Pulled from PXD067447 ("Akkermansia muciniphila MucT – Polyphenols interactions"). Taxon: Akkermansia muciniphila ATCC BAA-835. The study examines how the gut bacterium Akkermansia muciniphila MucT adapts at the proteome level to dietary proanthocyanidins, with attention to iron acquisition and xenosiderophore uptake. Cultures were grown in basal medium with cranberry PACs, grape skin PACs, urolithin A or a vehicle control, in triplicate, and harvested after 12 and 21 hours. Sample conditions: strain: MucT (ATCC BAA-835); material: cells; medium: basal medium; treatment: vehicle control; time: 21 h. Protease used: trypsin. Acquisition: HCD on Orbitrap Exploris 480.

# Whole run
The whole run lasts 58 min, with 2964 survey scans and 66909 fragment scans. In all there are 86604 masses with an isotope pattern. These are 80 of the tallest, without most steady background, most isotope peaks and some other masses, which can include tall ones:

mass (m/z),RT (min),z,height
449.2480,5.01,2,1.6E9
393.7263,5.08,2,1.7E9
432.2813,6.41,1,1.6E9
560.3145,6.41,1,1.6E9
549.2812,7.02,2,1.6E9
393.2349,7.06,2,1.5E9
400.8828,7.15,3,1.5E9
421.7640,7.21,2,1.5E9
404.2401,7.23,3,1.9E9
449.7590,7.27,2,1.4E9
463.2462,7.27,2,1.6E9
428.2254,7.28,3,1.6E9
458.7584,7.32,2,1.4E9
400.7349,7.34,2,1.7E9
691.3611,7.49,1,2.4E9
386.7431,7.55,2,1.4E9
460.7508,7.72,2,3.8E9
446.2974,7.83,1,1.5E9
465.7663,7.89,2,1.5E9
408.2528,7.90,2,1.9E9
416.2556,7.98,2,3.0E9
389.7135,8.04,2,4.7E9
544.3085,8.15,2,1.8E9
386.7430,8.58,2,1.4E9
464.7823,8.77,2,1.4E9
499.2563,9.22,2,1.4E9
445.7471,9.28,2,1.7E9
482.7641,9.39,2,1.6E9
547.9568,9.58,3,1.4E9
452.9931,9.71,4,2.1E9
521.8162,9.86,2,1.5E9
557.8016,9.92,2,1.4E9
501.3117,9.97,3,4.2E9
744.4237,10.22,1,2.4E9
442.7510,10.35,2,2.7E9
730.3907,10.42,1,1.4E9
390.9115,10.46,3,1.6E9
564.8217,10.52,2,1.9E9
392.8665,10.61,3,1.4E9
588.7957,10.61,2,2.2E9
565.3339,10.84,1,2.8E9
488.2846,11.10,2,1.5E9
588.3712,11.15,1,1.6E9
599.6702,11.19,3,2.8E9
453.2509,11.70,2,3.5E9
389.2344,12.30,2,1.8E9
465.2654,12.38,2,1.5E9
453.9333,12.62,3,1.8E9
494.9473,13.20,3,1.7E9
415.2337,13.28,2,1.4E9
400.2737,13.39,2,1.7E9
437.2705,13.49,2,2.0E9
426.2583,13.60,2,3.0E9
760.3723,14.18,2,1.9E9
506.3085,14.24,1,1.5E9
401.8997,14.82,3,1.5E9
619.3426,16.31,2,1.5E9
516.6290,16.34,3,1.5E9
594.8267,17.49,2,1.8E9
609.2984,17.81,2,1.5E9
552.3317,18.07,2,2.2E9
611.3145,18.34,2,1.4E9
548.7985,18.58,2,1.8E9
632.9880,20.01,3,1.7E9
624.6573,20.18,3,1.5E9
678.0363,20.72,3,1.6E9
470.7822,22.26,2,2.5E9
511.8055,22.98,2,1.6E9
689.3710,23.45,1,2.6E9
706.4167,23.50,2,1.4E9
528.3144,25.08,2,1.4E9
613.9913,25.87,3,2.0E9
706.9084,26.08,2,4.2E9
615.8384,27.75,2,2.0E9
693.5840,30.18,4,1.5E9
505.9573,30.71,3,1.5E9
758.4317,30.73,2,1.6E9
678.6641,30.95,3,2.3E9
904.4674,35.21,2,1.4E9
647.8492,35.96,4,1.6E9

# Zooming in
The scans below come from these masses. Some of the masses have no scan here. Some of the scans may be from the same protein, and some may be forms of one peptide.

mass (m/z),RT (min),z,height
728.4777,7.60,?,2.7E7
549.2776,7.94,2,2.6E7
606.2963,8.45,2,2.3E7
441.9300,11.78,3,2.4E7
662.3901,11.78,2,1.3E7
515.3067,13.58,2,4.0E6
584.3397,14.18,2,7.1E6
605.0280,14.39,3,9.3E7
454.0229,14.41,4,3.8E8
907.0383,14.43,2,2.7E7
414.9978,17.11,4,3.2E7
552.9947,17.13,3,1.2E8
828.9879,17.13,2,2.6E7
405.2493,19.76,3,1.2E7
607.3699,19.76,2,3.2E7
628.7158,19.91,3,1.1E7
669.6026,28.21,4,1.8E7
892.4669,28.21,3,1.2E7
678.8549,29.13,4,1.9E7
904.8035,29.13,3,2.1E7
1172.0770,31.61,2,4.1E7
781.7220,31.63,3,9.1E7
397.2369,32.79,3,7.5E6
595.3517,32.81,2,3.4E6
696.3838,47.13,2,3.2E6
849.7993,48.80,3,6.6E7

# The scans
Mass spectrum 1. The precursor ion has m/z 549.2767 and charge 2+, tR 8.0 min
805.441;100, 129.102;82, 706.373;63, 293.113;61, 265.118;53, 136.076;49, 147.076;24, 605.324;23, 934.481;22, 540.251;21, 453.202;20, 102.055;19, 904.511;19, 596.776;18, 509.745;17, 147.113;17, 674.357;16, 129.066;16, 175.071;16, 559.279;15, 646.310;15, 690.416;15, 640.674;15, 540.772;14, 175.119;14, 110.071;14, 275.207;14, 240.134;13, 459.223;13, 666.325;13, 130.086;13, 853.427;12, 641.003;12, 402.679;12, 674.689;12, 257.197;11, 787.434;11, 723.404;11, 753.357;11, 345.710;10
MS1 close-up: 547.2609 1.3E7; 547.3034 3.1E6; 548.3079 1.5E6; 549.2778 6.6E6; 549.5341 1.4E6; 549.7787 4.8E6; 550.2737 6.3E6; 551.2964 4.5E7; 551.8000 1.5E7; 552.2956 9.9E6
Interpretation: YEVTGEGSKK - high, 99%
Protein: Small ribosomal subunit protein uS8 (rpsH, B2UQM4)
Assigned peaks: 102.055 imm. E; 129.102 y1-H2O; 130.086 y1-NH3; 136.076 imm. Y; 147.113 y1; 257.197 y2-H2O; 265.118 a2; 275.207 y2; 293.113 b2; 605.324 y6; 706.373 y7; 787.434 y8-H2O; 805.441 y8; 934.481 y9

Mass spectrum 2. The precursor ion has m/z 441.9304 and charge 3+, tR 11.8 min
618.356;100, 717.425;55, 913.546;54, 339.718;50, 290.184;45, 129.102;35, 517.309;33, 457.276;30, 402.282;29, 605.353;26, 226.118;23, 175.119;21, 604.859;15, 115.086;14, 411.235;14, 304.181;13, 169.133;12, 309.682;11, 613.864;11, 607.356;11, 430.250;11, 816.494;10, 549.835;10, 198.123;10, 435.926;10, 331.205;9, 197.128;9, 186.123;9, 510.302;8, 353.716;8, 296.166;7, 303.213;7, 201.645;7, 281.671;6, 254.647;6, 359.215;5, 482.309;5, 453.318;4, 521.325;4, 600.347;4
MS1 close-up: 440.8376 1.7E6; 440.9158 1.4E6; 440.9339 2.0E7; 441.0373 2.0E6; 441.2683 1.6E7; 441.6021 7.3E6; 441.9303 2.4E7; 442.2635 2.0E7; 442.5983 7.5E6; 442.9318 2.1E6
Interpretation: PQGKPVVTDVKR - high, 99%
Protein: Small ribosomal subunit protein uS8 (rpsH, B2UQM4)
Assigned peaks: 169.133 int(PV-CO); 175.119 y1; 186.123 int(GK); 197.128 int(PV); 198.123 a2; 201.645 y3++; 226.118 b2; 254.647 b5++; 303.213 y2; 304.181 b6++; 309.682 y5++; 353.716 b7++; 359.215 y6++; 402.282 y3; 411.235 b4; 435.926 parent-H2O+++; 457.276 y8++; 517.309 y4; 521.325 y9++; 549.835 y10++; 600.347 y5-H2O; 604.859 y11-H2O++; 605.353 y11-NH3++; 607.356 b6; 613.864 y11++; 618.356 y5; 717.425 y6; 816.494 y7; 913.546 y8

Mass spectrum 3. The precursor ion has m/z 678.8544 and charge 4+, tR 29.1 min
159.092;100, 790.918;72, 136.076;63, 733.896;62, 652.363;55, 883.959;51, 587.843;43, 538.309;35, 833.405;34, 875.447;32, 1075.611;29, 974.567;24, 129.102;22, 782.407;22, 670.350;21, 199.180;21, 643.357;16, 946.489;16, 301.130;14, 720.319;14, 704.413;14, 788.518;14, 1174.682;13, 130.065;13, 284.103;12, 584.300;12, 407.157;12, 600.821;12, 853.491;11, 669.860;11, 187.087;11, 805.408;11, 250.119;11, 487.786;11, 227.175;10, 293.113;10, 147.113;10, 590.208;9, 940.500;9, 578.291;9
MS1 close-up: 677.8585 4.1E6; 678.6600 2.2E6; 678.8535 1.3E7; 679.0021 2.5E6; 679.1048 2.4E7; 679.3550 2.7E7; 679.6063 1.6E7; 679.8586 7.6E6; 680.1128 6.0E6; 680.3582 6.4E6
Interpretation: ILQEEGYIWNYEVTGEGSKKQIK - high, 99%
Protein: Small ribosomal subunit protein uS8 (rpsH, B2UQM4)
Assigned peaks: 129.102 y1-H2O; 136.076 imm. Y; 147.113 y1; 159.092 imm. W; 199.180 a2; 227.175 b2; 293.113 int(YE); 301.130 int(WN); 407.157 int(NYE); 487.786 y9++; 538.309 y10++; 587.843 y11++; 643.357 y12-H2O++; 652.363 y12++; 733.896 y13++; 782.407 y14-NH3++; 790.918 y14++; 805.408 a7; 833.405 b7; 875.447 y15-NH3++; 883.959 y15++; 940.500 y16++; 946.489 b8; 974.567 y9; 1075.611 y10; 1174.682 y11

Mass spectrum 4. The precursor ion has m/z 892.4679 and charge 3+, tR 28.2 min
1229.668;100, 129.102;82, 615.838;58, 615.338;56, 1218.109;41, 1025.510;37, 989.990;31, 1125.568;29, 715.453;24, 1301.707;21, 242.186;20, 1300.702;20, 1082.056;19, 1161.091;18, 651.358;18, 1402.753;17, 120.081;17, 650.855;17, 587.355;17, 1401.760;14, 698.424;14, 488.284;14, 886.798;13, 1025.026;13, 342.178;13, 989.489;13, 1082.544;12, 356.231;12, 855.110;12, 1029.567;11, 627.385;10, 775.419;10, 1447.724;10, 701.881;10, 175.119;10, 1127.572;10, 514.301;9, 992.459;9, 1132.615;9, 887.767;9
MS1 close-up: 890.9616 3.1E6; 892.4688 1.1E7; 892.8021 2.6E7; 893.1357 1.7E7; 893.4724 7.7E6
Interpretation: LKNASLAGNEEFTAPCSNIKVEIAR - high, 99%
Protein: Small ribosomal subunit protein uS8 (rpsH, B2UQM4)
Assigned peaks: 120.081 imm. F; 175.119 y1; 242.186 b2; 356.231 b3; 488.284 y4; 514.301 b5; 587.355 y5; 615.338 y11++; 615.838 y11++ isotope; 627.385 b6; 650.855 y12++; 651.358 y12++ isotope; 698.424 b7; 715.453 y6; 886.798 parent-NH3+++; 989.489 y18++; 1025.026 y19++; 1127.572 b11; 1132.615 y10; 1229.668 y11; 1300.702 y12; 1301.707 y12 isotope; 1401.760 y13; 1402.753 y13 isotope

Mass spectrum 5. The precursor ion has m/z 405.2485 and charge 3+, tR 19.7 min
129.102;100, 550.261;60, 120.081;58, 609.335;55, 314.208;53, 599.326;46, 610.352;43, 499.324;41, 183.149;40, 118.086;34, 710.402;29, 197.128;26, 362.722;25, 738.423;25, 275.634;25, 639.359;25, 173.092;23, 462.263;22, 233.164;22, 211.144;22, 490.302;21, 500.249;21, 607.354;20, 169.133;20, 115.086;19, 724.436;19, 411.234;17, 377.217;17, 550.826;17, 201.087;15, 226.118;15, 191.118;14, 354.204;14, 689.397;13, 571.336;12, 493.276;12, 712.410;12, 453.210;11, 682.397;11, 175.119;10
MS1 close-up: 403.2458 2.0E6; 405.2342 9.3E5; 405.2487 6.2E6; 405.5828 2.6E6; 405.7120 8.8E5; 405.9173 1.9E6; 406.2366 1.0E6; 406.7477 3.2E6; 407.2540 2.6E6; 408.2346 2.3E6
Interpretation: IKFTPQGKPVV - high, 99%
Protein: Small ribosomal subunit protein uS8 (rpsH, B2UQM4)
Assigned peaks: 118.086 y1; 120.081 imm. F; 314.208 y3; 354.204 y7-NH3++; 362.722 y7++; 377.217 int(KFT); 411.234 int(PQGK); 490.302 b4; 499.324 y5; 550.826 y10++; 607.354 int(PQGKPV); 610.352 y6-NH3; 724.436 y7

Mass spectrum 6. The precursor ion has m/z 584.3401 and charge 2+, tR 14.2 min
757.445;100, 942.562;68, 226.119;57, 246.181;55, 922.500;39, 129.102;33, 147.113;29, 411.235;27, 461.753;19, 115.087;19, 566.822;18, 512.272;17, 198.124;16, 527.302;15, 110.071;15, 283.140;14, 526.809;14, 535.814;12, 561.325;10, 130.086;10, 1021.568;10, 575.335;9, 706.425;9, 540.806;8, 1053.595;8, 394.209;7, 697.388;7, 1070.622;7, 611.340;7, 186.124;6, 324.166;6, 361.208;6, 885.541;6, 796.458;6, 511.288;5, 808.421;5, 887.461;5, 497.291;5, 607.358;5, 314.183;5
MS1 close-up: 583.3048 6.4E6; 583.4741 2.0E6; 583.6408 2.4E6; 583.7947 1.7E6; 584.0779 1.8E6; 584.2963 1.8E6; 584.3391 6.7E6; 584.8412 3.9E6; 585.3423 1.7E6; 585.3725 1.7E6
Compared with scan 2, this peptide measures about 156.10 Da lighter. The peaks in common include scan 2's b2, b4 and b6. Shifted by that mass: scan 2's y2 to 147.113 (y1 here), y3 to 246.181 (y2 here), y4 to 361.208 (y3 here), y6 to 561.325 (y5 here), y8 to 757.445 (y7 here).
Interpretation: PQGKPVVTDVK - high, 99%
Protein: Small ribosomal subunit protein uS8 (rpsH, B2UQM4)
Assigned peaks: 129.102 y1-H2O; 130.086 y1-NH3; 147.113 y1; 186.124 int(GK); 198.124 a2; 226.119 b2; 246.181 y2; 283.140 b3; 314.183 int(QGK); 361.208 y3; 394.209 b4-NH3; 411.235 b4; 461.753 b9++; 511.288 b10++; 512.272 int(PVVTD); 526.809 y10-H2O++; 527.302 y10-NH3++; 535.814 y10++; 561.325 y5; 575.335 parent-H2O++; 607.358 b6; 611.340 int(PVVTDV); 706.425 b7; 757.445 y7; 885.541 y8; 922.500 b9; 942.562 y9; 1021.568 b10; 1053.595 y10-NH3; 1070.622 y10

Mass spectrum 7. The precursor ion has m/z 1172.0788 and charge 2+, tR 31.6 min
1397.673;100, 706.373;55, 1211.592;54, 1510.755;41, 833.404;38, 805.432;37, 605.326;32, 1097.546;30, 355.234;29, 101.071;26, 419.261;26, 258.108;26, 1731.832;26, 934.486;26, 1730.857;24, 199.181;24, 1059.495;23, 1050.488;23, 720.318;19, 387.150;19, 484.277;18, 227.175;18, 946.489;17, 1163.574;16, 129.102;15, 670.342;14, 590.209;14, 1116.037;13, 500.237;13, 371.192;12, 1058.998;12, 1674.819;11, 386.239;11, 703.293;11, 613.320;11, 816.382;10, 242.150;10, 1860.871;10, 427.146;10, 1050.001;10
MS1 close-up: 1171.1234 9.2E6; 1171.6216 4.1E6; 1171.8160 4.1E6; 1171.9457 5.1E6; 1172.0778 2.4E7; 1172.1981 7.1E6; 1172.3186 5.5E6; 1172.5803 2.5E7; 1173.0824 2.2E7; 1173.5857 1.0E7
Relative to scan 3, this peptide measures about 369.25 Da lighter. The peaks in common include that scan's b2, b7 and b8. Shifted by that mass: that scan's y9 to 605.326 (y6 here), y10 to 706.373 (y7 here).
Interpretation: ILQEEGYIWNYEVTGEGSKK - high, 99%
Protein: Small ribosomal subunit protein uS8 (rpsH, B2UQM4)
Assigned peaks: 101.071 imm. Q; 129.102 y1-H2O; 199.181 a2; 227.175 b2; 242.150 int(LQ); 258.108 int(QE); 355.234 b3; 371.192 int(LQE); 387.150 int(QEE); 419.261 y4; 484.277 b4; 500.237 int(LQEE); 605.326 y6; 613.320 b5; 670.342 b6; 706.373 y7; 816.382 b7-NH3; 833.404 b7; 934.486 y9; 946.489 b8; 1050.488 y18-NH3++; 1058.998 y18++; 1059.495 y18++ isotope; 1097.546 y10; 1163.574 parent-NH3++; 1211.592 y11; 1397.673 y12; 1510.755 y13

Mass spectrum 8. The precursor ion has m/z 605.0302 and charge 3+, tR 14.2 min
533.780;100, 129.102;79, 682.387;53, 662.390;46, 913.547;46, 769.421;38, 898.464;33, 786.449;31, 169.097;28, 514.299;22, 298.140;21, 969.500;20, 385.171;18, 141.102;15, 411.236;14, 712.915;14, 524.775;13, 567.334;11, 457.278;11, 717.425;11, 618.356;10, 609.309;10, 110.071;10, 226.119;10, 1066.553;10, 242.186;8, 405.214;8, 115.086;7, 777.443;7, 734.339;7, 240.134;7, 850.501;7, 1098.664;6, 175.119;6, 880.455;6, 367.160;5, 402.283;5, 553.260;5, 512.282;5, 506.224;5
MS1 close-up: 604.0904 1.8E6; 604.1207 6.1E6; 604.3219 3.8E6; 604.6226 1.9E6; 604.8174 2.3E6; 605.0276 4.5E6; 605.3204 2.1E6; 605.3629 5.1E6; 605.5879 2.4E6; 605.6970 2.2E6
Compared with scan 2, this peptide measures about 489.30 Da heavier. The peaks in common include that scan's y1, y3, y5, y6, y8 and y8++.
Interpretation: IKFTPQGKPVVTDVKR - high, 99%
Protein: Small ribosomal subunit protein uS8 (rpsH, B2UQM4)
Assigned peaks: 175.119 y1; 242.186 b2; 402.283 y3; 411.236 int(PQGK); 457.278 y8++; 567.334 y15+++; 618.356 y5; 662.390 y12++; 712.915 y13++; 717.425 y6; 777.443 y14-H2O++; 786.449 y14++; 850.501 y15++; 913.547 y8; 1098.664 y10

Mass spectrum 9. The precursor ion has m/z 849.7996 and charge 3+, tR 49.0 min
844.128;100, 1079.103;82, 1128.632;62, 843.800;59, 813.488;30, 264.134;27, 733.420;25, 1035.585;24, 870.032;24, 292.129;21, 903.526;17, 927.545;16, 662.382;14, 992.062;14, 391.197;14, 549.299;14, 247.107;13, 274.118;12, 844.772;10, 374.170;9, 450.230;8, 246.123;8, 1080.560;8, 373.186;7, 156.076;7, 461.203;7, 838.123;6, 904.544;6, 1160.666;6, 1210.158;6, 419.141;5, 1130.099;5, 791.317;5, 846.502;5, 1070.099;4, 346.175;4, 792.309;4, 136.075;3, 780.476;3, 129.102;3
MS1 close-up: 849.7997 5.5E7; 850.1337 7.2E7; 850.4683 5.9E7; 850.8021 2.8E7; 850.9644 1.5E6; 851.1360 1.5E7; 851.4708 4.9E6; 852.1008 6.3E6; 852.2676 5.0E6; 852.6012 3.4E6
Interpretation: QYVSSEDIPRVLSGLGIAIVSTSR - high, 99%
Protein: Small ribosomal subunit protein uS8 (rpsH, B2UQM4)
Assigned peaks: 136.075 imm. Y; 264.134 a2; 274.118 b2-H2O; 292.129 b2; 346.175 y3-NH3; 373.186 b3-H2O; 374.170 b3-NH3; 391.197 b3; 419.141 int(SSED); 450.230 y4; 461.203 b4-NH3; 549.299 y5; 662.382 y6; 733.420 y7; 791.317 b7-H2O; 792.309 b7-NH3; 813.488 y16++; 843.800 parent-H2O+++; 844.128 parent-NH3+++; 846.502 y8; 870.032 y17++; 903.526 y9; 927.545 y18++; 992.062 y19++; 1035.585 y20++; 1070.099 y21-H2O++; 1079.103 y21++; 1128.632 y22++; 1160.666 y12; 1210.158 y23++

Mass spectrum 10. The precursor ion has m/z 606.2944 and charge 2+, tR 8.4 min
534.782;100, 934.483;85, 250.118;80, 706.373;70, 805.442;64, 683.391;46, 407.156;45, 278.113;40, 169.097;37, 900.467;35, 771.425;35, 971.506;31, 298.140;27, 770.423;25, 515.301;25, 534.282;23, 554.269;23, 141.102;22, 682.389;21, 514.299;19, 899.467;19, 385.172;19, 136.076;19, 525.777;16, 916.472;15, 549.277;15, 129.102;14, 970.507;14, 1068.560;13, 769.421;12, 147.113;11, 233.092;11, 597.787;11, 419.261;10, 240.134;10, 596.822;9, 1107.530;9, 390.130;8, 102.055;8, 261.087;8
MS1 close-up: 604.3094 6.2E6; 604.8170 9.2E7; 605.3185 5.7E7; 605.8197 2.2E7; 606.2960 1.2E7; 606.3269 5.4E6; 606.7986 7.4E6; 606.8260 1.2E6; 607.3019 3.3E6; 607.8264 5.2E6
Compared with scan 1, this peptide measures about 114.04 Da heavier. The peaks in common include that scan's y1, y7, y8 and y9. Shifted by that mass: scan 1's b2 to 407.156 (b3 here).
Interpretation: NYEVTGEGSKK - fairly high, 90%
Protein: Small ribosomal subunit protein uS8 (rpsH, B2UQM4)
Assigned peaks: 102.055 imm. E; 129.102 y1-H2O; 136.076 imm. Y; 147.113 y1; 250.118 a2; 261.087 b2-NH3; 278.113 b2; 390.130 b3-NH3; 407.156 b3; 419.261 y4; 549.277 y10++; 597.787 parent-NH3++; 706.373 y7; 805.442 y8; 916.472 y9-H2O; 934.483 y9

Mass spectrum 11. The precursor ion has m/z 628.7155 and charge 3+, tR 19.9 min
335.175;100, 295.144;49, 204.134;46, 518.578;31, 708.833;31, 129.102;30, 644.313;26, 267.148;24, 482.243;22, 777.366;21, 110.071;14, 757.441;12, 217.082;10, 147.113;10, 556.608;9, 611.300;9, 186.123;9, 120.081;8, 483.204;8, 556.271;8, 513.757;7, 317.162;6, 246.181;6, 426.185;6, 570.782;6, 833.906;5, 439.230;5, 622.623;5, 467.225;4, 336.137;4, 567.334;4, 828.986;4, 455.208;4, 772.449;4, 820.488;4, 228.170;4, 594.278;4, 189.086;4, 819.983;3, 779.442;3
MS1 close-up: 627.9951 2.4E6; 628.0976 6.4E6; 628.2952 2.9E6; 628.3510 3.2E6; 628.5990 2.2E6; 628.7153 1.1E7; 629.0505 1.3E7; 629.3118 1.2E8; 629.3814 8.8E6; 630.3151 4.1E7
Compared with scan 6, this peptide measures about 716.46 Da heavier. Shared peaks include that scan's y1, y2 and y7. Shifted by that mass, divided by the ion's charge: that scan's b9++ to 819.983 (b15++ here).
Interpretation: VKIKFTPQGKPVVTDVK - fairly high, 90%
Protein: Small ribosomal subunit protein uS8 (rpsH, B2UQM4)
Assigned peaks: 120.081 imm. F; 129.102 y1-H2O; 147.113 y1; 228.170 b2; 246.181 y2; 757.441 y7; 772.449 y14++; 819.983 b15++; 820.488 b15++ isotope; 828.986 y15++

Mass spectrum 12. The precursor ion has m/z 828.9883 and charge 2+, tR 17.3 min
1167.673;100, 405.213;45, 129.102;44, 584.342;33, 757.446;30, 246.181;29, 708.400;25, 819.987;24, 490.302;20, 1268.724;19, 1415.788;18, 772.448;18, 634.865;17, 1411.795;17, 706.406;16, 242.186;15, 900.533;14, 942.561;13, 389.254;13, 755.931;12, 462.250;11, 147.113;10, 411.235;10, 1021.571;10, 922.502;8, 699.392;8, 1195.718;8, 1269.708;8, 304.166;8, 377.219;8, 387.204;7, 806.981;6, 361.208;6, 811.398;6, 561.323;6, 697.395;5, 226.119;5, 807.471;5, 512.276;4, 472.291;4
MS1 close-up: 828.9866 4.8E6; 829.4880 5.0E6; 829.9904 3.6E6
Compared with scan 8, this peptide measures about 156.11 Da lighter. The peaks in common include that scan's b2. Shifted by that mass, divided by the ion's charge: that scan's y3 to 246.181 (y2 here), y6 to 561.323 (y5 here), y8 to 757.446 (y7 here), y10 to 942.561 (y9 here), y12++ to 584.342 (y11++ here).
Interpretation: IKFTPQGKPVVTDVK - high, 99%
Protein: Small ribosomal subunit protein uS8 (rpsH, B2UQM4)
Assigned peaks: 129.102 y1-H2O; 147.113 y1; 226.119 int(PQ); 242.186 b2; 246.181 y2; 361.208 y3; 377.219 int(KFT); 389.254 b3; 411.235 int(PQGK); 472.291 b4-H2O; 490.302 b4; 561.323 y5; 584.342 y11++; 634.865 y12++; 699.392 y13-H2O++; 706.406 b13++; 708.400 y13++; 755.931 b14++; 757.446 y7; 819.987 parent-H2O++; 900.533 b8; 942.561 y9; 1167.673 y11; 1195.718 b11; 1268.724 y12; 1411.795 b13; 1415.788 y13

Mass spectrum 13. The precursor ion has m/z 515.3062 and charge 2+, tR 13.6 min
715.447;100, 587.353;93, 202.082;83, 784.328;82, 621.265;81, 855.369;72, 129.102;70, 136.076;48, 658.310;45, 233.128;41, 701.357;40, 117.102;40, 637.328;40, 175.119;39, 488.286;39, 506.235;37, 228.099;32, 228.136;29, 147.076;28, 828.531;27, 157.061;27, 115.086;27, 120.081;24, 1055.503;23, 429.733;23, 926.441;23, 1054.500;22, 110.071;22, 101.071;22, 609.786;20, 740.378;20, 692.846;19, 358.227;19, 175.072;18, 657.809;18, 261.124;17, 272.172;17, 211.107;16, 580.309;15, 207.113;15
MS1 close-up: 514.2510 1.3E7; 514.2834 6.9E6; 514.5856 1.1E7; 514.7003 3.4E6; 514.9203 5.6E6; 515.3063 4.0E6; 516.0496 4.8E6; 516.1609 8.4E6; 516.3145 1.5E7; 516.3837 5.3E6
Compared with scan 4, the neutral mass is about 1645.78 Da lighter. The peaks in common include that scan's y1, y4, y5 and y6.
Interpretation: SNIKVEIAR - high, 99%
Protein: Small ribosomal subunit protein uS8 (rpsH, B2UQM4)
Assigned peaks: 175.119 y1; 202.082 b2; 358.227 y6++; 488.286 y4; 587.353 y5; 715.447 y6; 828.531 y7

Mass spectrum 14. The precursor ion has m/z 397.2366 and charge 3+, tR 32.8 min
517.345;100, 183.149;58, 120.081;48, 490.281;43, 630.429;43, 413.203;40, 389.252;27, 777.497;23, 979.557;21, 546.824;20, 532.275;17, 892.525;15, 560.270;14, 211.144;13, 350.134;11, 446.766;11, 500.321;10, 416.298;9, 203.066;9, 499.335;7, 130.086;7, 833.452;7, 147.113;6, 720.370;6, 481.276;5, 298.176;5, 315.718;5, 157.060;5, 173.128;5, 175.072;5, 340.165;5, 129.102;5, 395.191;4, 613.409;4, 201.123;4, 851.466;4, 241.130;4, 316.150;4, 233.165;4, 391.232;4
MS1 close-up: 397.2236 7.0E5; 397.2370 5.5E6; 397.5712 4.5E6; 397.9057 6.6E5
Interpretation: PISDFLTRLK - high, 99%
Protein: Small ribosomal subunit protein uS8 (rpsH, B2UQM4)
Assigned peaks: 120.081 imm. F; 129.102 y1-H2O; 130.086 y1-NH3; 147.113 y1; 173.128 int(IS-CO); 175.072 int(SD-CO); 183.149 a2; 201.123 int(IS); 203.066 int(SD); 211.144 b2; 298.176 b3; 315.718 y5++; 316.150 int(ISD); 350.134 int(SDF); 389.252 y6++; 391.232 parent-H2O+++; 395.191 b4-H2O; 413.203 b4; 416.298 y3; 446.766 y7++; 481.276 y8-H2O++; 490.281 y8++; 499.335 y4-H2O; 500.321 y4-NH3; 517.345 y4; 532.275 a5; 546.824 y9++; 560.270 b5; 630.429 y5; 777.497 y6; 892.525 y7; 979.557 y8

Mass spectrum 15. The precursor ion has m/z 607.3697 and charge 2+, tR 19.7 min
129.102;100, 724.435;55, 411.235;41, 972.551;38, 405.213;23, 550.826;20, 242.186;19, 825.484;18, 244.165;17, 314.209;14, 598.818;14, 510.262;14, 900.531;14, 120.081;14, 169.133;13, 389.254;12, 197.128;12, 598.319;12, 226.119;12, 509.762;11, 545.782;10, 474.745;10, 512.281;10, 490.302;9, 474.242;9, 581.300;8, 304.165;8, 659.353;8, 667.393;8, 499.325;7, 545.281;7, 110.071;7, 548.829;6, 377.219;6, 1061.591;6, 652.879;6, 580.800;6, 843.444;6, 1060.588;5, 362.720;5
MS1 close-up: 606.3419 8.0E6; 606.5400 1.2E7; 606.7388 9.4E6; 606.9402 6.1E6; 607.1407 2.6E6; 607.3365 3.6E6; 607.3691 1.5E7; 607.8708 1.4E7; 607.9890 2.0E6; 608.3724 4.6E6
The same neutral mass as scan 5, at another charge and at about the same time. The peaks in common include scan 5's b4, y3, y5, y7, y7++ and y10++.
Interpretation: IKFTPQGKPVV - high, 99%
Protein: Small ribosomal subunit protein uS8 (rpsH, B2UQM4)
Assigned peaks: 120.081 imm. F; 242.186 b2; 314.209 y3; 362.720 y7++; 377.219 int(KFT); 389.254 b3; 411.235 int(PQGK); 490.302 b4; 499.325 y5; 548.829 b10++; 550.826 y10++; 724.435 y7; 825.484 y8; 900.531 b8; 972.551 y9

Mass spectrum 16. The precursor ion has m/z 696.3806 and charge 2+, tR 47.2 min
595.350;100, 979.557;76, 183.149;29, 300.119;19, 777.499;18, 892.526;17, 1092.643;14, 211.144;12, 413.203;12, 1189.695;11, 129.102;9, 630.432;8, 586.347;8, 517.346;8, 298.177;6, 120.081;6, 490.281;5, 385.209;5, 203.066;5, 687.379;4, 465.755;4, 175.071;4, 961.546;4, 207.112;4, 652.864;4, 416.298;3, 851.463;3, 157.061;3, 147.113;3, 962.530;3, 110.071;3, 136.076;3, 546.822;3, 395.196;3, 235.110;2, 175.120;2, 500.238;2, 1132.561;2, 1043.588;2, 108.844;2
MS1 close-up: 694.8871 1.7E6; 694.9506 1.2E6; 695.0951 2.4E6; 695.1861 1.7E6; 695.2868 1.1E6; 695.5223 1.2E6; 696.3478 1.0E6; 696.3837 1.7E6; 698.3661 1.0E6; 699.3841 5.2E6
Compared with scan 14, the neutral mass is about 202.06 Da heavier. Shared peaks include scan 14's y3, y4, y5, y6, y7, y8, y8++ and y9++. Moved by the same mass: scan 14's b2 to 413.203 (b4 here), b3 to 500.238 (b5 here).
Interpretation: SDPISDFLTRLK - high, 99%
Protein: Small ribosomal subunit protein uS8 (rpsH, B2UQM4)
Assigned peaks: 120.081 imm. F; 129.102 y1-H2O; 147.113 y1; 175.071 a2; 183.149 int(PI-CO); 203.066 b2; 211.144 int(PI); 298.177 int(PIS); 300.119 b3; 385.209 a4; 395.196 b4-H2O; 413.203 b4; 416.298 y3; 490.281 y8++; 500.238 b5; 517.346 y4; 546.822 y9++; 586.347 y10-H2O++; 595.350 y10++; 630.432 y5; 652.864 y11++; 687.379 parent-H2O++; 777.499 y6; 892.526 y7; 961.546 y8-H2O; 962.530 y8-NH3; 979.557 y8; 1092.643 y9; 1132.561 b10; 1189.695 y10

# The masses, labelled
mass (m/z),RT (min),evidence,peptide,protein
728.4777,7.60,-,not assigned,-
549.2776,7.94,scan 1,YEVTGEGSKK,rpsH
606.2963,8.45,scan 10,NYEVTGEGSKK,rpsH
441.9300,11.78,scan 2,PQGKPVVTDVKR,rpsH
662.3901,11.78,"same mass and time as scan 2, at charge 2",PQGKPVVTDVKR,rpsH
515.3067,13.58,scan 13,SNIKVEIAR,rpsH
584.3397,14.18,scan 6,PQGKPVVTDVK,rpsH
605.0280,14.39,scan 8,IKFTPQGKPVVTDVKR,rpsH
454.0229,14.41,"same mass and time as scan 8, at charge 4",IKFTPQGKPVVTDVKR,rpsH
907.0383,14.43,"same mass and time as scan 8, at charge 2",IKFTPQGKPVVTDVKR,rpsH
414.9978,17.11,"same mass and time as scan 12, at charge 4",IKFTPQGKPVVTDVK,rpsH
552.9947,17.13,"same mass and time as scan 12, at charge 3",IKFTPQGKPVVTDVK,rpsH
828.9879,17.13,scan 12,IKFTPQGKPVVTDVK,rpsH
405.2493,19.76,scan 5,IKFTPQGKPVV,rpsH
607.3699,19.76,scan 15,IKFTPQGKPVV,rpsH
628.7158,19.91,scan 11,VKIKFTPQGKPVVTDVK,rpsH
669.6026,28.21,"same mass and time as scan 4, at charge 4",LKNASLAGNEEFTAPCSNIKVEIAR,rpsH
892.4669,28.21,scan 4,LKNASLAGNEEFTAPCSNIKVEIAR,rpsH
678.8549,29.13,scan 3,ILQEEGYIWNYEVTGEGSKKQIK,rpsH
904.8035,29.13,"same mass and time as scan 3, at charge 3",ILQEEGYIWNYEVTGEGSKKQIK,rpsH
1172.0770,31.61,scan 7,ILQEEGYIWNYEVTGEGSKK,rpsH
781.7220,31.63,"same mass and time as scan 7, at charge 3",ILQEEGYIWNYEVTGEGSKK,rpsH
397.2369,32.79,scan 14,PISDFLTRLK,rpsH
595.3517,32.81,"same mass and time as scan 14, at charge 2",PISDFLTRLK,rpsH
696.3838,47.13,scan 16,SDPISDFLTRLK,rpsH
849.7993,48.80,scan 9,QYVSSEDIPRVLSGLGIAIVSTSR,rpsH

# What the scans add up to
- Scans 1, 2, 3, 4, 5, 6, 7, 8, 9, 10, 11, 12, 13, 14, 15 and 16: 15 peptides of Small ribosomal subunit protein uS8 (rpsH, B2UQM4). These scans cover residues 5-80 and 88-111 of its 133 residues.